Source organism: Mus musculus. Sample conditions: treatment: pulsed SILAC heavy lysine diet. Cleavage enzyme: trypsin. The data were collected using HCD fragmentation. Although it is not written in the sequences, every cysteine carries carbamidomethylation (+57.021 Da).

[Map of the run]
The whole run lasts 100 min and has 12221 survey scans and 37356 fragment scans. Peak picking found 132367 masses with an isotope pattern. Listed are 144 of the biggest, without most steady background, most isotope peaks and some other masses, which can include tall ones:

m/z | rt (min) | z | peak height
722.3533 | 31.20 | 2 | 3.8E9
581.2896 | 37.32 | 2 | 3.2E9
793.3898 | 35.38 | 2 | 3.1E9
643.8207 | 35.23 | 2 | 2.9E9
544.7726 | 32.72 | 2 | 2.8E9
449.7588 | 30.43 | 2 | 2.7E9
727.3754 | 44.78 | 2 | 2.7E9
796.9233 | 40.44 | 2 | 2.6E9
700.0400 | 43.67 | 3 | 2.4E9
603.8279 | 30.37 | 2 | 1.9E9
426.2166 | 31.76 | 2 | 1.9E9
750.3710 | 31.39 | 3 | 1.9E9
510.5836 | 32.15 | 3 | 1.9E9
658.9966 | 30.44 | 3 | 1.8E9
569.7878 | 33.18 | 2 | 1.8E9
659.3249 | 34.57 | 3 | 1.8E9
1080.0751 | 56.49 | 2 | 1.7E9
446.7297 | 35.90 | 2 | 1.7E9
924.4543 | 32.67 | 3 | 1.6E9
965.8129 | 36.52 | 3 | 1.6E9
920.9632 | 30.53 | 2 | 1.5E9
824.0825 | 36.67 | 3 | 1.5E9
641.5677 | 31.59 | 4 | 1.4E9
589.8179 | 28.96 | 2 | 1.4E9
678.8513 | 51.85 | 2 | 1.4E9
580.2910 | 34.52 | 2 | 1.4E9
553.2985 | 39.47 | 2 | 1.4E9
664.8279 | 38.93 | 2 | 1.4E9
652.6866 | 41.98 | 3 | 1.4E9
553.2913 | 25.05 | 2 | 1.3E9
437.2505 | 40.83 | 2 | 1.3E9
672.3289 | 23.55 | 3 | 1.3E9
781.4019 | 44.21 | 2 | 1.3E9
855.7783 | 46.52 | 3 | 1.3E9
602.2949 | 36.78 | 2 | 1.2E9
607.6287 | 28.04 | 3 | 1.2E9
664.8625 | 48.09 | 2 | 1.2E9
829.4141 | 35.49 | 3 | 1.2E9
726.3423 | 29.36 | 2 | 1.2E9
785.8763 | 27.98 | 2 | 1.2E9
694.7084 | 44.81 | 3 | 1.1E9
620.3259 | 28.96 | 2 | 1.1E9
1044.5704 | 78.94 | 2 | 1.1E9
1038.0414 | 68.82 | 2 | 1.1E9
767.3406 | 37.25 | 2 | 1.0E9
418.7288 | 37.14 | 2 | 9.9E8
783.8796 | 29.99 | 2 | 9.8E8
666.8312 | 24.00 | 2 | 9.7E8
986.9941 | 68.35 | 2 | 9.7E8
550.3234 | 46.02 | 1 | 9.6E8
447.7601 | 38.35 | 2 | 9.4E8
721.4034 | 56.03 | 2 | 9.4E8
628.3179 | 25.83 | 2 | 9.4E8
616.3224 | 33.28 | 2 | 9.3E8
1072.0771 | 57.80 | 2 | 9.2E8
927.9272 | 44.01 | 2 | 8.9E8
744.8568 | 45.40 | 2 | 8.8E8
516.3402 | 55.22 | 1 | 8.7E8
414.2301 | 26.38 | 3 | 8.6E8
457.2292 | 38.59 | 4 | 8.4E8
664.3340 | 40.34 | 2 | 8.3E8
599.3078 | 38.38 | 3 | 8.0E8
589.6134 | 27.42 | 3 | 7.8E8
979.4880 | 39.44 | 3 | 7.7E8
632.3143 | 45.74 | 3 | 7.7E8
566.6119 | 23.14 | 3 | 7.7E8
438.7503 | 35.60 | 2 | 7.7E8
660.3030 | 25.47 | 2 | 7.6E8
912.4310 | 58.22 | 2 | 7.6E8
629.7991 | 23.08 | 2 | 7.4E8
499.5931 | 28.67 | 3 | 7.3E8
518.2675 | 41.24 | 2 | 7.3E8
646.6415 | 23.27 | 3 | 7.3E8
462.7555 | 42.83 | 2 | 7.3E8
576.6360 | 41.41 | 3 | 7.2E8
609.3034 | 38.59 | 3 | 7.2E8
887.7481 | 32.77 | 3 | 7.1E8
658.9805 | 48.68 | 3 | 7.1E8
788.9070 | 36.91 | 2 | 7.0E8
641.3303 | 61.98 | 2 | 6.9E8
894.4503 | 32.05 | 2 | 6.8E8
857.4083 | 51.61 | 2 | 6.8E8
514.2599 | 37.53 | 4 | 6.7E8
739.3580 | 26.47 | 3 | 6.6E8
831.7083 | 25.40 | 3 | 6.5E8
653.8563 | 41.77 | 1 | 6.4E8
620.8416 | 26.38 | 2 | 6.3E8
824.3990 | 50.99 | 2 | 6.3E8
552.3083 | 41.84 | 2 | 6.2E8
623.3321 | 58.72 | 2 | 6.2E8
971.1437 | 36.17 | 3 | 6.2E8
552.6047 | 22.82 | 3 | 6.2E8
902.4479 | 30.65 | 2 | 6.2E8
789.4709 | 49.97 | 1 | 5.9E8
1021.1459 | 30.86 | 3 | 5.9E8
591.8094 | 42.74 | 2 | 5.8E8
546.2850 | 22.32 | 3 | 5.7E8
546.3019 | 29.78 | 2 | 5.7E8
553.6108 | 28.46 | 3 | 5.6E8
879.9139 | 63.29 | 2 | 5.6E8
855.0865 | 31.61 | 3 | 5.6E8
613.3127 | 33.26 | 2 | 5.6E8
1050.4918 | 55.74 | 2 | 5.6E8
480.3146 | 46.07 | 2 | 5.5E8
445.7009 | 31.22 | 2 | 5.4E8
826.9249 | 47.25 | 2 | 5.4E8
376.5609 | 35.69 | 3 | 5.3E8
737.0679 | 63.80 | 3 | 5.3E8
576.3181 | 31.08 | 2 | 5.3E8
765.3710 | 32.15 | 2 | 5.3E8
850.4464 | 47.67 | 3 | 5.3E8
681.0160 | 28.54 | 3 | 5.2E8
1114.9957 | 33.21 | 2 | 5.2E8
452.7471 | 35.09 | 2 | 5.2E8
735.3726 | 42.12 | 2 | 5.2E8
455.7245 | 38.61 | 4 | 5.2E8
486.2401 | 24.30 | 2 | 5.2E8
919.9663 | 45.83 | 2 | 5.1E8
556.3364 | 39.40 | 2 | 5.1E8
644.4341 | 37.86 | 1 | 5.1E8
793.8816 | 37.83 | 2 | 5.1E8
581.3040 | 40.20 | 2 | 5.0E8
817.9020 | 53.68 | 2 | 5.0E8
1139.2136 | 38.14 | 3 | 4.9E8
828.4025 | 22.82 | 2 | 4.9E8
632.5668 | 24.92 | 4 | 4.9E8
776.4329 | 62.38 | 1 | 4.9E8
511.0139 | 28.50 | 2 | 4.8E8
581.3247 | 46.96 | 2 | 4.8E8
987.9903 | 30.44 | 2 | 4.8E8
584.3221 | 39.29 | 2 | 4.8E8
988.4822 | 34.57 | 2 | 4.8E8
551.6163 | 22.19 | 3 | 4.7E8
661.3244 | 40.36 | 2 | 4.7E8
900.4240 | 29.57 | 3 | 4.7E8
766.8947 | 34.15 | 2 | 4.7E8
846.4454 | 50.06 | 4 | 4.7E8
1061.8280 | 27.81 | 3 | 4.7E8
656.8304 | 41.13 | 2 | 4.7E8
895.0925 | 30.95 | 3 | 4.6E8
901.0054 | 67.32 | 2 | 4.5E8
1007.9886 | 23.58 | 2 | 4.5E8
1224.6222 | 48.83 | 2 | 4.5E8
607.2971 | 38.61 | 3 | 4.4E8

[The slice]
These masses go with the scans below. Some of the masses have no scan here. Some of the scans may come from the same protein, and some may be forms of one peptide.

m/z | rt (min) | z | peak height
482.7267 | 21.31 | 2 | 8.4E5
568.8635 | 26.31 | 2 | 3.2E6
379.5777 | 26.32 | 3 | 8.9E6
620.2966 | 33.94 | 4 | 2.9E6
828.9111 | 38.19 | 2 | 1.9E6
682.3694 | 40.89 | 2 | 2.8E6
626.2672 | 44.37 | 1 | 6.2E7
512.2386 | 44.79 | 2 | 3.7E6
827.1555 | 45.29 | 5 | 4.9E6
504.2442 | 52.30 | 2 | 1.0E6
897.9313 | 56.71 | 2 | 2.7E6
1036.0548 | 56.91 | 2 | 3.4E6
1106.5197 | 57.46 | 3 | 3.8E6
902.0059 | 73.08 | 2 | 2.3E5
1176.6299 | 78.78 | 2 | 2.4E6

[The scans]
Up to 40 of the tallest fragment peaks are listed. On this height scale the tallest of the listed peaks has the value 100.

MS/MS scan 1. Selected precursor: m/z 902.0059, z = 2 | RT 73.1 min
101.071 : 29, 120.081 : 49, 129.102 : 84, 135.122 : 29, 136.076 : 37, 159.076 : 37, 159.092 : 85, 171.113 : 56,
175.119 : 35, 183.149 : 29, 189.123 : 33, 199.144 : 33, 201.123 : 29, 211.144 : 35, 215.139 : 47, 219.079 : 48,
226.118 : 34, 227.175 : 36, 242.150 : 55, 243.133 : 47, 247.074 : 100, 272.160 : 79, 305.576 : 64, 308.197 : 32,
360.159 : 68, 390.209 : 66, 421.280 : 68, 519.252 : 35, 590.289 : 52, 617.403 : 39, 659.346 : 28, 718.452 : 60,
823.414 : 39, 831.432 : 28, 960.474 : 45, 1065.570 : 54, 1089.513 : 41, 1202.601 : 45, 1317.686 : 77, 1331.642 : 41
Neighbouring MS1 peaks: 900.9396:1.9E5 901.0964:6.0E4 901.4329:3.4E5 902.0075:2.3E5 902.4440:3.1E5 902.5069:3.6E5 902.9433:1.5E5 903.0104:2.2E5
Labelled peaks: {"189.123": "y2", "211.144": "b2", "308.197": "b3", "421.280": "b4", "617.403": "b6", "718.452": "b7", "1317.686": "b14", "171.113": "y2-H2O", "183.149": "a2"}
Proposed peptides: {"LPPLPVTPGMEGAGVVVAV": 0.90}
Source protein: Synaptic vesicle membrane protein VAT-1 homolog (Vat1, Q62465)

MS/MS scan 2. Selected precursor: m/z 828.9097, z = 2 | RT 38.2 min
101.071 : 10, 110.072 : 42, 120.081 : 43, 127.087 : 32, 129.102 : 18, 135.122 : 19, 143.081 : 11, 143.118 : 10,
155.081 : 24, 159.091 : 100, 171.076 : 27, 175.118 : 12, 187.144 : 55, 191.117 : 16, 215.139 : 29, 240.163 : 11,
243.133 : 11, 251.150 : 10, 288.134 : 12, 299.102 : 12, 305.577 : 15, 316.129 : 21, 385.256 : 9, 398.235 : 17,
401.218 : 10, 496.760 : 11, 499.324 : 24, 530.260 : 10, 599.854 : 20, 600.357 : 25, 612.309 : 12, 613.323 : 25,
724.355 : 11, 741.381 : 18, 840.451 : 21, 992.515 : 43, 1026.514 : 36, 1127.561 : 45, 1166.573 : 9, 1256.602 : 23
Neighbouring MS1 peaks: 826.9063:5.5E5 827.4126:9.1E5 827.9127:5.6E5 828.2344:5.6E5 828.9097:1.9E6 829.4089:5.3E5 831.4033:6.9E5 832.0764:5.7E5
Labelled peaks: {"240.163": "y2", "398.235": "y4", "613.323": "y6", "741.381": "y7", "840.451": "y8", "1026.514": "y10", "1127.561": "y11", "1256.602": "y12", "215.139": "b2", "401.218": "b3", "530.260": "b4", "135.122": "y1-H2O", "724.355": "y7-NH3", "187.144": "a2", "288.134": "internal WE-CO", "316.129": "internal WE", "101.071": "imm(Q)", "159.091": "imm(W)"}
Proposed peptides: {"TLWETGEVQSQSASK(+6)": 0.99}
Source protein: Lymphocyte-specific protein 1 (Lsp1, P19973)

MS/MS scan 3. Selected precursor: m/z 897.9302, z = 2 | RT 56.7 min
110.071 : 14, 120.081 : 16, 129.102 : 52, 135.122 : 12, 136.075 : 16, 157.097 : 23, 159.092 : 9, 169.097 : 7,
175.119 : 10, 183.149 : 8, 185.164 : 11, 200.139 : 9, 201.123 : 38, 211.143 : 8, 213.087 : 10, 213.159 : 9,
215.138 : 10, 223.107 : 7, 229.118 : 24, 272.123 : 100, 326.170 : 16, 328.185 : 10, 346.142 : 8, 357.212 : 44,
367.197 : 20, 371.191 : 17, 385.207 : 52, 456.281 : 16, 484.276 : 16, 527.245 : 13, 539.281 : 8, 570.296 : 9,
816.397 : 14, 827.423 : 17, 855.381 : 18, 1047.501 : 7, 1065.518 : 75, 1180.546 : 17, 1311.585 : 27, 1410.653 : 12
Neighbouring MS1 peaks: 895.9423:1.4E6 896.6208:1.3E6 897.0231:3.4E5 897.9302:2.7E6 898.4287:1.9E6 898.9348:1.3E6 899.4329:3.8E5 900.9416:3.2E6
Labelled peaks: {"367.197": "y3", "539.281": "y5", "855.381": "y9", "1065.518": "y11", "1180.546": "y12", "1311.585": "y13", "1410.653": "y14", "157.097": "b2", "272.123": "b3", "385.207": "b4", "484.276": "b5", "1047.501": "y11-H2O", "129.102": "a2", "357.212": "a4", "456.281": "a5", "183.149": "internal PL-CO", "185.164": "internal IV-CO", "200.139": "internal AK", "201.123": "internal DI-CO", "211.143": "internal PL", "213.087": "internal DP", "213.159": "internal IV", "229.118": "internal DI", "326.170": "internal DPL", "328.185": "internal VDI", "346.142": "internal VMD", "527.245": "internal PLGGSD", "136.075": "imm(Y)"}
Proposed peptides: {"GVDIVMDPLGGSDTAKGY": 0.99}
Source protein: Synaptic vesicle membrane protein VAT-1 homolog (Vat1, Q62465)

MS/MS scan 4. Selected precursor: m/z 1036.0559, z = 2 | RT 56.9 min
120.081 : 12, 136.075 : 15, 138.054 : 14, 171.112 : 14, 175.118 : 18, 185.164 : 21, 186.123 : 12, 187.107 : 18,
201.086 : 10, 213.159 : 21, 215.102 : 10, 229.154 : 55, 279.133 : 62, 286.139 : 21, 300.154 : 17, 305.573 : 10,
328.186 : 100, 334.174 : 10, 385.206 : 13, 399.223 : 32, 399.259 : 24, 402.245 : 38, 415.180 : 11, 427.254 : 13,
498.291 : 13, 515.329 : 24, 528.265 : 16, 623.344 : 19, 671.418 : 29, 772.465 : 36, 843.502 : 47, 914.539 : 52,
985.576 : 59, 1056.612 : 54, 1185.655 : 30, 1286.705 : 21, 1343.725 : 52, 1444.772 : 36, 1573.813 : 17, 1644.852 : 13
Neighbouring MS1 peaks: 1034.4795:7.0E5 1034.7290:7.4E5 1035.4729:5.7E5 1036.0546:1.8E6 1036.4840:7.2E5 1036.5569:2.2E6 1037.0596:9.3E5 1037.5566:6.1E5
Labelled peaks: {"175.118": "y1", "402.245": "y4", "515.329": "y5", "671.418": "y7", "772.465": "y8", "843.502": "y9", "914.539": "y10", "985.576": "y11", "1056.612": "y12", "1185.655": "y13", "1286.705": "y14", "1343.725": "y15", "1444.772": "y16", "1573.813": "y17", "1644.852": "y18", "213.159": "b2", "328.186": "b3", "427.254": "b4", "498.291": "b5", "185.164": "a2", "399.259": "a4", "171.112": "internal VA", "187.107": "internal DV-CO", "201.086": "internal AE", "215.102": "internal DV", "286.139": "internal DVA", "300.154": "internal VAE", "399.223": "internal LDVA", "415.180": "internal DVAE"}
Proposed peptides: {"VLDVAETGTEAAAATGVIGGIR": 0.99}
Source protein: Serine (or cysteine) peptidase inhibitor, clade A, member 3K (Serpina3k, A0A0R4J0I1)

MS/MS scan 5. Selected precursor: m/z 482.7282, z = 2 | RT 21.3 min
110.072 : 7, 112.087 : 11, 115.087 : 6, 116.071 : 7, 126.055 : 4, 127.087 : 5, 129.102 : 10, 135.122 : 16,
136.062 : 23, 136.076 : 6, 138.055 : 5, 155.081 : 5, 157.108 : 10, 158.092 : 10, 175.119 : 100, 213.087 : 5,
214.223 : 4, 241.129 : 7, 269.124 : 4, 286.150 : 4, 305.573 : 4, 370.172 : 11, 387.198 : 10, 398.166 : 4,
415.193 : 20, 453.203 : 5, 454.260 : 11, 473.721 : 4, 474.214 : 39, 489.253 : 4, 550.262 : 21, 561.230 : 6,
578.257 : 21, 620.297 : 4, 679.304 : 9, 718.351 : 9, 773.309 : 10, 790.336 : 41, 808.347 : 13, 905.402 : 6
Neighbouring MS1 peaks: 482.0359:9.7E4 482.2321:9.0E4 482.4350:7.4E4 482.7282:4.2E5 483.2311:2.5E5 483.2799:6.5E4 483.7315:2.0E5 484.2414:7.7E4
Labelled peaks: {"175.119": "y1", "387.198": "y3", "550.262": "y4", "679.304": "y5", "808.347": "y6", "286.150": "b2", "415.193": "b3", "578.257": "b4", "790.336": "b6", "157.108": "y1-H2O", "158.092": "y1-NH3", "370.172": "y3-NH3", "269.124": "b2-NH3", "398.166": "b3-NH3", "561.230": "b4-NH3", "773.309": "b6-NH3", "473.721": "p-H2O 2+", "474.214": "p-NH3 2+", "213.087": "internal PD", "112.087": "imm(R-NH3)", "136.076": "imm(Y)"}
Proposed peptides: {"REEYPDR": 0.99}
Source protein: Tubulin beta-4B chain (Tubb4b, P68372) (or a close relative)

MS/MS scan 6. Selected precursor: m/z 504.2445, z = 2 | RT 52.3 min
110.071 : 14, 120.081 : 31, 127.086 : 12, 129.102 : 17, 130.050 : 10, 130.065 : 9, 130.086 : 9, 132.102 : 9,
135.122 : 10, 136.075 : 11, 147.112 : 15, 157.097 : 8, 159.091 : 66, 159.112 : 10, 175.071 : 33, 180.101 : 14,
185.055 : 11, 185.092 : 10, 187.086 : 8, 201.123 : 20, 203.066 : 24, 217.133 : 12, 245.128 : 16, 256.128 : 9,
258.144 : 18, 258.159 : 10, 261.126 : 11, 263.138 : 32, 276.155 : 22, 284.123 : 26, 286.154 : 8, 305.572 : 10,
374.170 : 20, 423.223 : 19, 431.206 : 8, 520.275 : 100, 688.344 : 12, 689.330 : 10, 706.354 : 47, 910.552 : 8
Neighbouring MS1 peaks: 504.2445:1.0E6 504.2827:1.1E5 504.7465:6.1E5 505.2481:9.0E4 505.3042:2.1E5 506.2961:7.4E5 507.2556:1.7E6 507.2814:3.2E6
Labelled peaks: {"147.112": "y1", "276.155": "y2", "423.223": "y3", "520.275": "y4", "706.354": "y5", "203.066": "b2", "129.102": "y1-H2O", "130.086": "y1-NH3", "258.144": "y2-H2O", "688.344": "y5-H2O", "689.330": "y5-NH3", "185.055": "b2-H2O", "284.123": "b3-H2O", "175.071": "a2", "217.133": "internal PF-CO", "245.128": "internal PF", "258.159": "internal VW-CO", "286.154": "internal VW", "374.170": "internal PFE", "431.206": "internal WPF", "120.081": "imm(F)", "159.091": "imm(W)"}
Proposed peptides: {"DSVWPFEK": 0.99}
Source protein: Synaptic vesicle membrane protein VAT-1 homolog (Vat1, Q62465)

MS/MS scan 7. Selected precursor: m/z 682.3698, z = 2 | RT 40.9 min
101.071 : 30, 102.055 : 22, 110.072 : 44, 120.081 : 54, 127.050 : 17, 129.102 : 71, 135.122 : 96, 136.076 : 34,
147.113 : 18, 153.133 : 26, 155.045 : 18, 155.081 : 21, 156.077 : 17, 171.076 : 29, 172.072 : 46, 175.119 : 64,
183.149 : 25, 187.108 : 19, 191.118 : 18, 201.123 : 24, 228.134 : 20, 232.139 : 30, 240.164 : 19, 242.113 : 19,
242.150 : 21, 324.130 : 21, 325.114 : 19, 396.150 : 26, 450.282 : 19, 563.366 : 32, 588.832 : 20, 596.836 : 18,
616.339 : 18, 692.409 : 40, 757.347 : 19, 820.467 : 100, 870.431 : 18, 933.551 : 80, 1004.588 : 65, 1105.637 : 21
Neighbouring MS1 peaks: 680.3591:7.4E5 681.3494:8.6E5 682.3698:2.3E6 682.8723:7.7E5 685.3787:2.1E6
Labelled peaks: {"175.119": "y1", "450.282": "y3", "563.366": "y4", "692.409": "y5", "820.467": "y6", "933.551": "y7", "1004.588": "y8", "1105.637": "y9", "596.836": "y10 2+", "172.072": "b2", "155.045": "b2-NH3", "242.150": "internal IQ", "101.071": "imm(Q)", "102.055": "imm(E)", "120.081": "imm(F)"}
Proposed peptides: {"GNSTAIQELFKR": 0.99}
Source protein: Tubulin beta-4B chain (Tubb4b, P68372) (or a close relative)

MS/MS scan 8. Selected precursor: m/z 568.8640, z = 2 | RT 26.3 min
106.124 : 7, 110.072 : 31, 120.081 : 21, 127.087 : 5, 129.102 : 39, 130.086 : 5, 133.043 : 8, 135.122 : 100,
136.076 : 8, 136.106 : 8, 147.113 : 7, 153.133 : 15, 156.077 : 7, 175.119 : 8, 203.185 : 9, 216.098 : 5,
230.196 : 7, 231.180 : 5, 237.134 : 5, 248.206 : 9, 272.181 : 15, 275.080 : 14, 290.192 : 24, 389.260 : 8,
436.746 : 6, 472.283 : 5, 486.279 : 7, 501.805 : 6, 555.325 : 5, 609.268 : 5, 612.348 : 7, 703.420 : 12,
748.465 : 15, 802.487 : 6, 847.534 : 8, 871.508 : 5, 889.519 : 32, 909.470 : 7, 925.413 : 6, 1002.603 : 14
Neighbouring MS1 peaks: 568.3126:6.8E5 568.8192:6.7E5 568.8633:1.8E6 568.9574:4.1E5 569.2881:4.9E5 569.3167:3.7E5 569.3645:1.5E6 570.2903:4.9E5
Labelled peaks: {"153.133": "y1", "290.192": "y2", "389.260": "y3", "703.420": "y6", "802.487": "y7", "889.519": "y8", "1002.603": "y9", "501.805": "y9 2+", "248.206": "b2", "748.465": "b7", "847.534": "b8", "135.122": "y1-H2O", "136.106": "y1-NH3", "272.181": "y2-H2O", "871.508": "y8-H2O", "436.746": "y8-NH3 2+", "230.196": "b2-H2O", "231.180": "b2-NH3", "216.098": "internal SQ", "237.134": "internal VH", "110.072": "imm(H)"}
Proposed peptides: {"K(+6)LSVSQVVHK(+6)": 0.99}
Source protein: Serine (or cysteine) peptidase inhibitor, clade A, member 3K (Serpina3k, A0A0R4J0I1)

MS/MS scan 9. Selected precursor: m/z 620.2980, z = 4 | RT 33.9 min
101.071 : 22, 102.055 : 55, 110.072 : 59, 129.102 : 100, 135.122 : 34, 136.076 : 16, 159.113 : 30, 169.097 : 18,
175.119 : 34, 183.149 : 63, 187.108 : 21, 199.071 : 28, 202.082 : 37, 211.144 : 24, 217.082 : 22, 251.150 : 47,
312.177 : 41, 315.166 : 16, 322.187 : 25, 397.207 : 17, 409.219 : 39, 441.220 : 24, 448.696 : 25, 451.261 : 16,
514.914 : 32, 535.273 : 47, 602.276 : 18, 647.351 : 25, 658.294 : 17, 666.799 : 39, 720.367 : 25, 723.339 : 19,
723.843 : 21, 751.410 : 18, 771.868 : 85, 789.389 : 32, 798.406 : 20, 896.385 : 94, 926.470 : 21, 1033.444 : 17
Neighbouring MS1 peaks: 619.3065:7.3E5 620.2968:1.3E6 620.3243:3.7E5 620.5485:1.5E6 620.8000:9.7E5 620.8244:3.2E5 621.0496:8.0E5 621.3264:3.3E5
Labelled peaks: {"175.119": "y1", "312.177": "y2", "441.220": "y3", "896.385": "y7", "448.696": "y7 2+", "1033.444": "y8", "602.276": "y10 2+", "666.799": "y11 2+", "723.339": "y12 2+", "771.868": "y13 2+", "514.914": "y13 3+", "251.150": "b2", "322.187": "b3", "409.219": "b4", "720.367": "b7", "789.389": "b8-H2O", "159.113": "internal VS-CO", "169.097": "internal VS-H2O", "183.149": "internal PI-CO", "187.108": "internal VS", "199.071": "internal SE-H2O", "211.144": "internal PI", "217.082": "internal SE", "397.207": "internal PIEG", "647.351": "internal PIEGLH", "102.055": "imm(E)", "110.072": "imm(H)", "723.843": "y12 2+ isotope"}
Proposed peptides: {"LHASPDVSEPIEGLHPNEDEHR": 0.99}
Source protein: Platelet glycoprotein 4 (Cd36, Q08857)

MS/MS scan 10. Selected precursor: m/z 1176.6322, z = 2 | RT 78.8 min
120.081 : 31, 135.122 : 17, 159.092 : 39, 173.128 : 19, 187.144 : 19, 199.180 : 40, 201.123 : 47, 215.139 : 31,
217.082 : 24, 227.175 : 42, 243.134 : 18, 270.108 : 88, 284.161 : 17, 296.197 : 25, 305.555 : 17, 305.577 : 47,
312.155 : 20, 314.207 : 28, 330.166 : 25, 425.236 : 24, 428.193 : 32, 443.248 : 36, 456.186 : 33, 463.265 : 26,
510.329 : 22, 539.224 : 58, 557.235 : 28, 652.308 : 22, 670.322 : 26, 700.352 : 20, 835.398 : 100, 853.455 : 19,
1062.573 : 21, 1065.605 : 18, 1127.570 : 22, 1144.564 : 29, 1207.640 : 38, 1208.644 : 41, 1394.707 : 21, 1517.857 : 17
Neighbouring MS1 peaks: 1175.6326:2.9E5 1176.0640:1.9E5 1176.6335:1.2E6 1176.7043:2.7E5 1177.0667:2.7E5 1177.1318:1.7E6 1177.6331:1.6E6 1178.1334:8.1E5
Labelled peaks: {"463.265": "y3", "853.455": "y6", "1065.605": "y8", "227.175": "b2", "314.207": "b3", "443.248": "b4", "135.122": "y1-H2O", "296.197": "b3-H2O", "425.236": "b4-H2O", "199.180": "a2", "312.155": "internal ISE-H2O", "330.166": "internal ISE", "120.081": "imm(F)"}
Proposed peptides: {"LISELDDGTLMVLVNYIYFK(+6)": 0.90}
Source protein: Serine (or cysteine) peptidase inhibitor, clade A, member 3K (Serpina3k, A0A0R4J0I1)

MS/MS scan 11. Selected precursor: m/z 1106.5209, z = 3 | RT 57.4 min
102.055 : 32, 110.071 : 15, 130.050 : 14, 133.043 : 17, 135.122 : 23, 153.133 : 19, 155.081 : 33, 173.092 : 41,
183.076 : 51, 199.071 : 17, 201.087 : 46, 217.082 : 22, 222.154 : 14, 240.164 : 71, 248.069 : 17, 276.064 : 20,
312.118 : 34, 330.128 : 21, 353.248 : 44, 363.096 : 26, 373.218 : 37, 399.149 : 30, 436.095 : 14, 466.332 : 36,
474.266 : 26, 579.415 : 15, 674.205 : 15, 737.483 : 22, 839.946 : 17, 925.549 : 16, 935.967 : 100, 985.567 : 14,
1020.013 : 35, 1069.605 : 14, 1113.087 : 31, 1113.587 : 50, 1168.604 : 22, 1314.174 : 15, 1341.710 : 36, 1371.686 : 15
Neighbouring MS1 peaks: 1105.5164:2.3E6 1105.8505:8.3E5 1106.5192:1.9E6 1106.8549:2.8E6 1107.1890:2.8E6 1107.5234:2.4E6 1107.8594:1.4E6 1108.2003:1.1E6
Labelled peaks: {"153.133": "y1", "240.164": "y2", "353.248": "y3", "466.332": "y4", "579.415": "y5", "737.483": "y7", "925.549": "y9", "1069.605": "y11", "1341.710": "y15", "839.946": "y18 2+", "1113.087": "y23 2+", "201.087": "b2", "330.128": "b3", "135.122": "y1-H2O", "222.154": "y2-H2O", "1168.604": "y24-NH3 2+", "183.076": "b2-H2O", "312.118": "b3-H2O", "399.149": "b4-H2O", "674.205": "b6-H2O", "102.055": "a1", "173.092": "a2", "199.071": "internal ES-H2O", "217.082": "internal ES", "248.069": "internal SC", "276.064": "internal CD", "363.096": "internal SCD", "436.095": "internal CDC", "110.071": "imm(H)", "133.043": "imm(C(cam))", "1113.587": "y23 2+ isotope"}
Proposed peptides: {"EAESCDCLQGFQLTHSLGGGTGSGMGTLLISK(+6)": 0.90}
Source protein: Tubulin beta-4B chain (Tubb4b, P68372) (or a close relative)

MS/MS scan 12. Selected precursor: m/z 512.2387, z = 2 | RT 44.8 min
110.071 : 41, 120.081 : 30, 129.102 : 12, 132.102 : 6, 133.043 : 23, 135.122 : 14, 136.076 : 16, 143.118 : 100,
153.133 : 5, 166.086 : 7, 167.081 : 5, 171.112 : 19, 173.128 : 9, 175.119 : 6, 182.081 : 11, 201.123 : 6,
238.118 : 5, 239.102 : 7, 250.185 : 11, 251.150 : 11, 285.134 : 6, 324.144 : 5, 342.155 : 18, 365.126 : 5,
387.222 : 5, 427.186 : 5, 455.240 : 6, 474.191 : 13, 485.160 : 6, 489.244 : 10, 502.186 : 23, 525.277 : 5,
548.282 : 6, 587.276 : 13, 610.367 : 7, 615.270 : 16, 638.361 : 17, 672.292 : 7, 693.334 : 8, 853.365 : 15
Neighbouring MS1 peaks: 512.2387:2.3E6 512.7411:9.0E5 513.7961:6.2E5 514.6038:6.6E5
Labelled peaks: {"182.081": "y1", "239.102": "y2", "489.244": "y4", "693.334": "y6", "853.365": "y7", "427.186": "y7 2+", "171.112": "b2", "672.292": "b6", "143.118": "a2", "251.150": "internal HL", "285.134": "internal FH", "342.155": "internal GFH", "365.126": "internal CGF", "455.240": "internal GFHL", "502.186": "internal CGFH", "110.071": "imm(H)", "120.081": "imm(F)", "133.043": "imm(C(cam))", "136.076": "imm(Y)"}
Proposed peptides: {"AVCGFHLGY": 0.99}
Source protein: Synaptic vesicle membrane protein VAT-1 homolog (Vat1, Q62465)

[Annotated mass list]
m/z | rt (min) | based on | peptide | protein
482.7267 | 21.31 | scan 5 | REEYPDR | Tubb4b (or a close relative)
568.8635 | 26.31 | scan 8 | K(+6)LSVSQVVHK(+6) | Serpina3k
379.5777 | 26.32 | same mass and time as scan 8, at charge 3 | K(+6)LSVSQVVHK(+6) | Serpina3k
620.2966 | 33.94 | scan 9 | LHASPDVSEPIEGLHPNEDEHR | Cd36
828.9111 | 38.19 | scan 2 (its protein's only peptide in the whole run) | TLWETGEVQSQSASK(+6) | Lsp1 (rests on one peptide)
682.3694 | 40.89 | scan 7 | GNSTAIQELFKR | Tubb4b (or a close relative)
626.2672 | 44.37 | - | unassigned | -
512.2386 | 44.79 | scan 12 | AVCGFHLGY | Vat1
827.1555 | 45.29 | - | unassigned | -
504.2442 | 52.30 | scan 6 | DSVWPFEK | Vat1
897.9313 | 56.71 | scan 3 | GVDIVMDPLGGSDTAKGY | Vat1
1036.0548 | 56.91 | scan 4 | VLDVAETGTEAAAATGVIGGIR | Serpina3k
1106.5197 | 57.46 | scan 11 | EAESCDCLQGFQLTHSLGGGTGSGMGTLLISK(+6) | Tubb4b (or a close relative)
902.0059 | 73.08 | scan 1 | LPPLPVTPGMEGAGVVVAV | Vat1
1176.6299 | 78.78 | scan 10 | LISELDDGTLMVLVNYIYFK(+6) | Serpina3k

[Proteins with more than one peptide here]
- Scans 1, 3, 6 and 12: 4 peptides of Synaptic vesicle membrane protein VAT-1 homolog (Vat1, Q62465). These scans cover residues 116-134, 269-286, 335-343 and 372-379 of its 406 residues.
- Scans 4, 8 and 10: 3 peptides of Serine (or cysteine) peptidase inhibitor, clade A, member 3K (Serpina3k, A0A0R4J0I1). These scans cover residues 194-213, 351-360 and 362-383 of its 418 residues.
- Scans 5, 7 and 11: 3 peptides of Tubulin beta-4B chain (Tubb4b, P68372). These scans cover residues 123-154, 156-162 and 369-380 of its 445 residues. Each could also come from a close relative.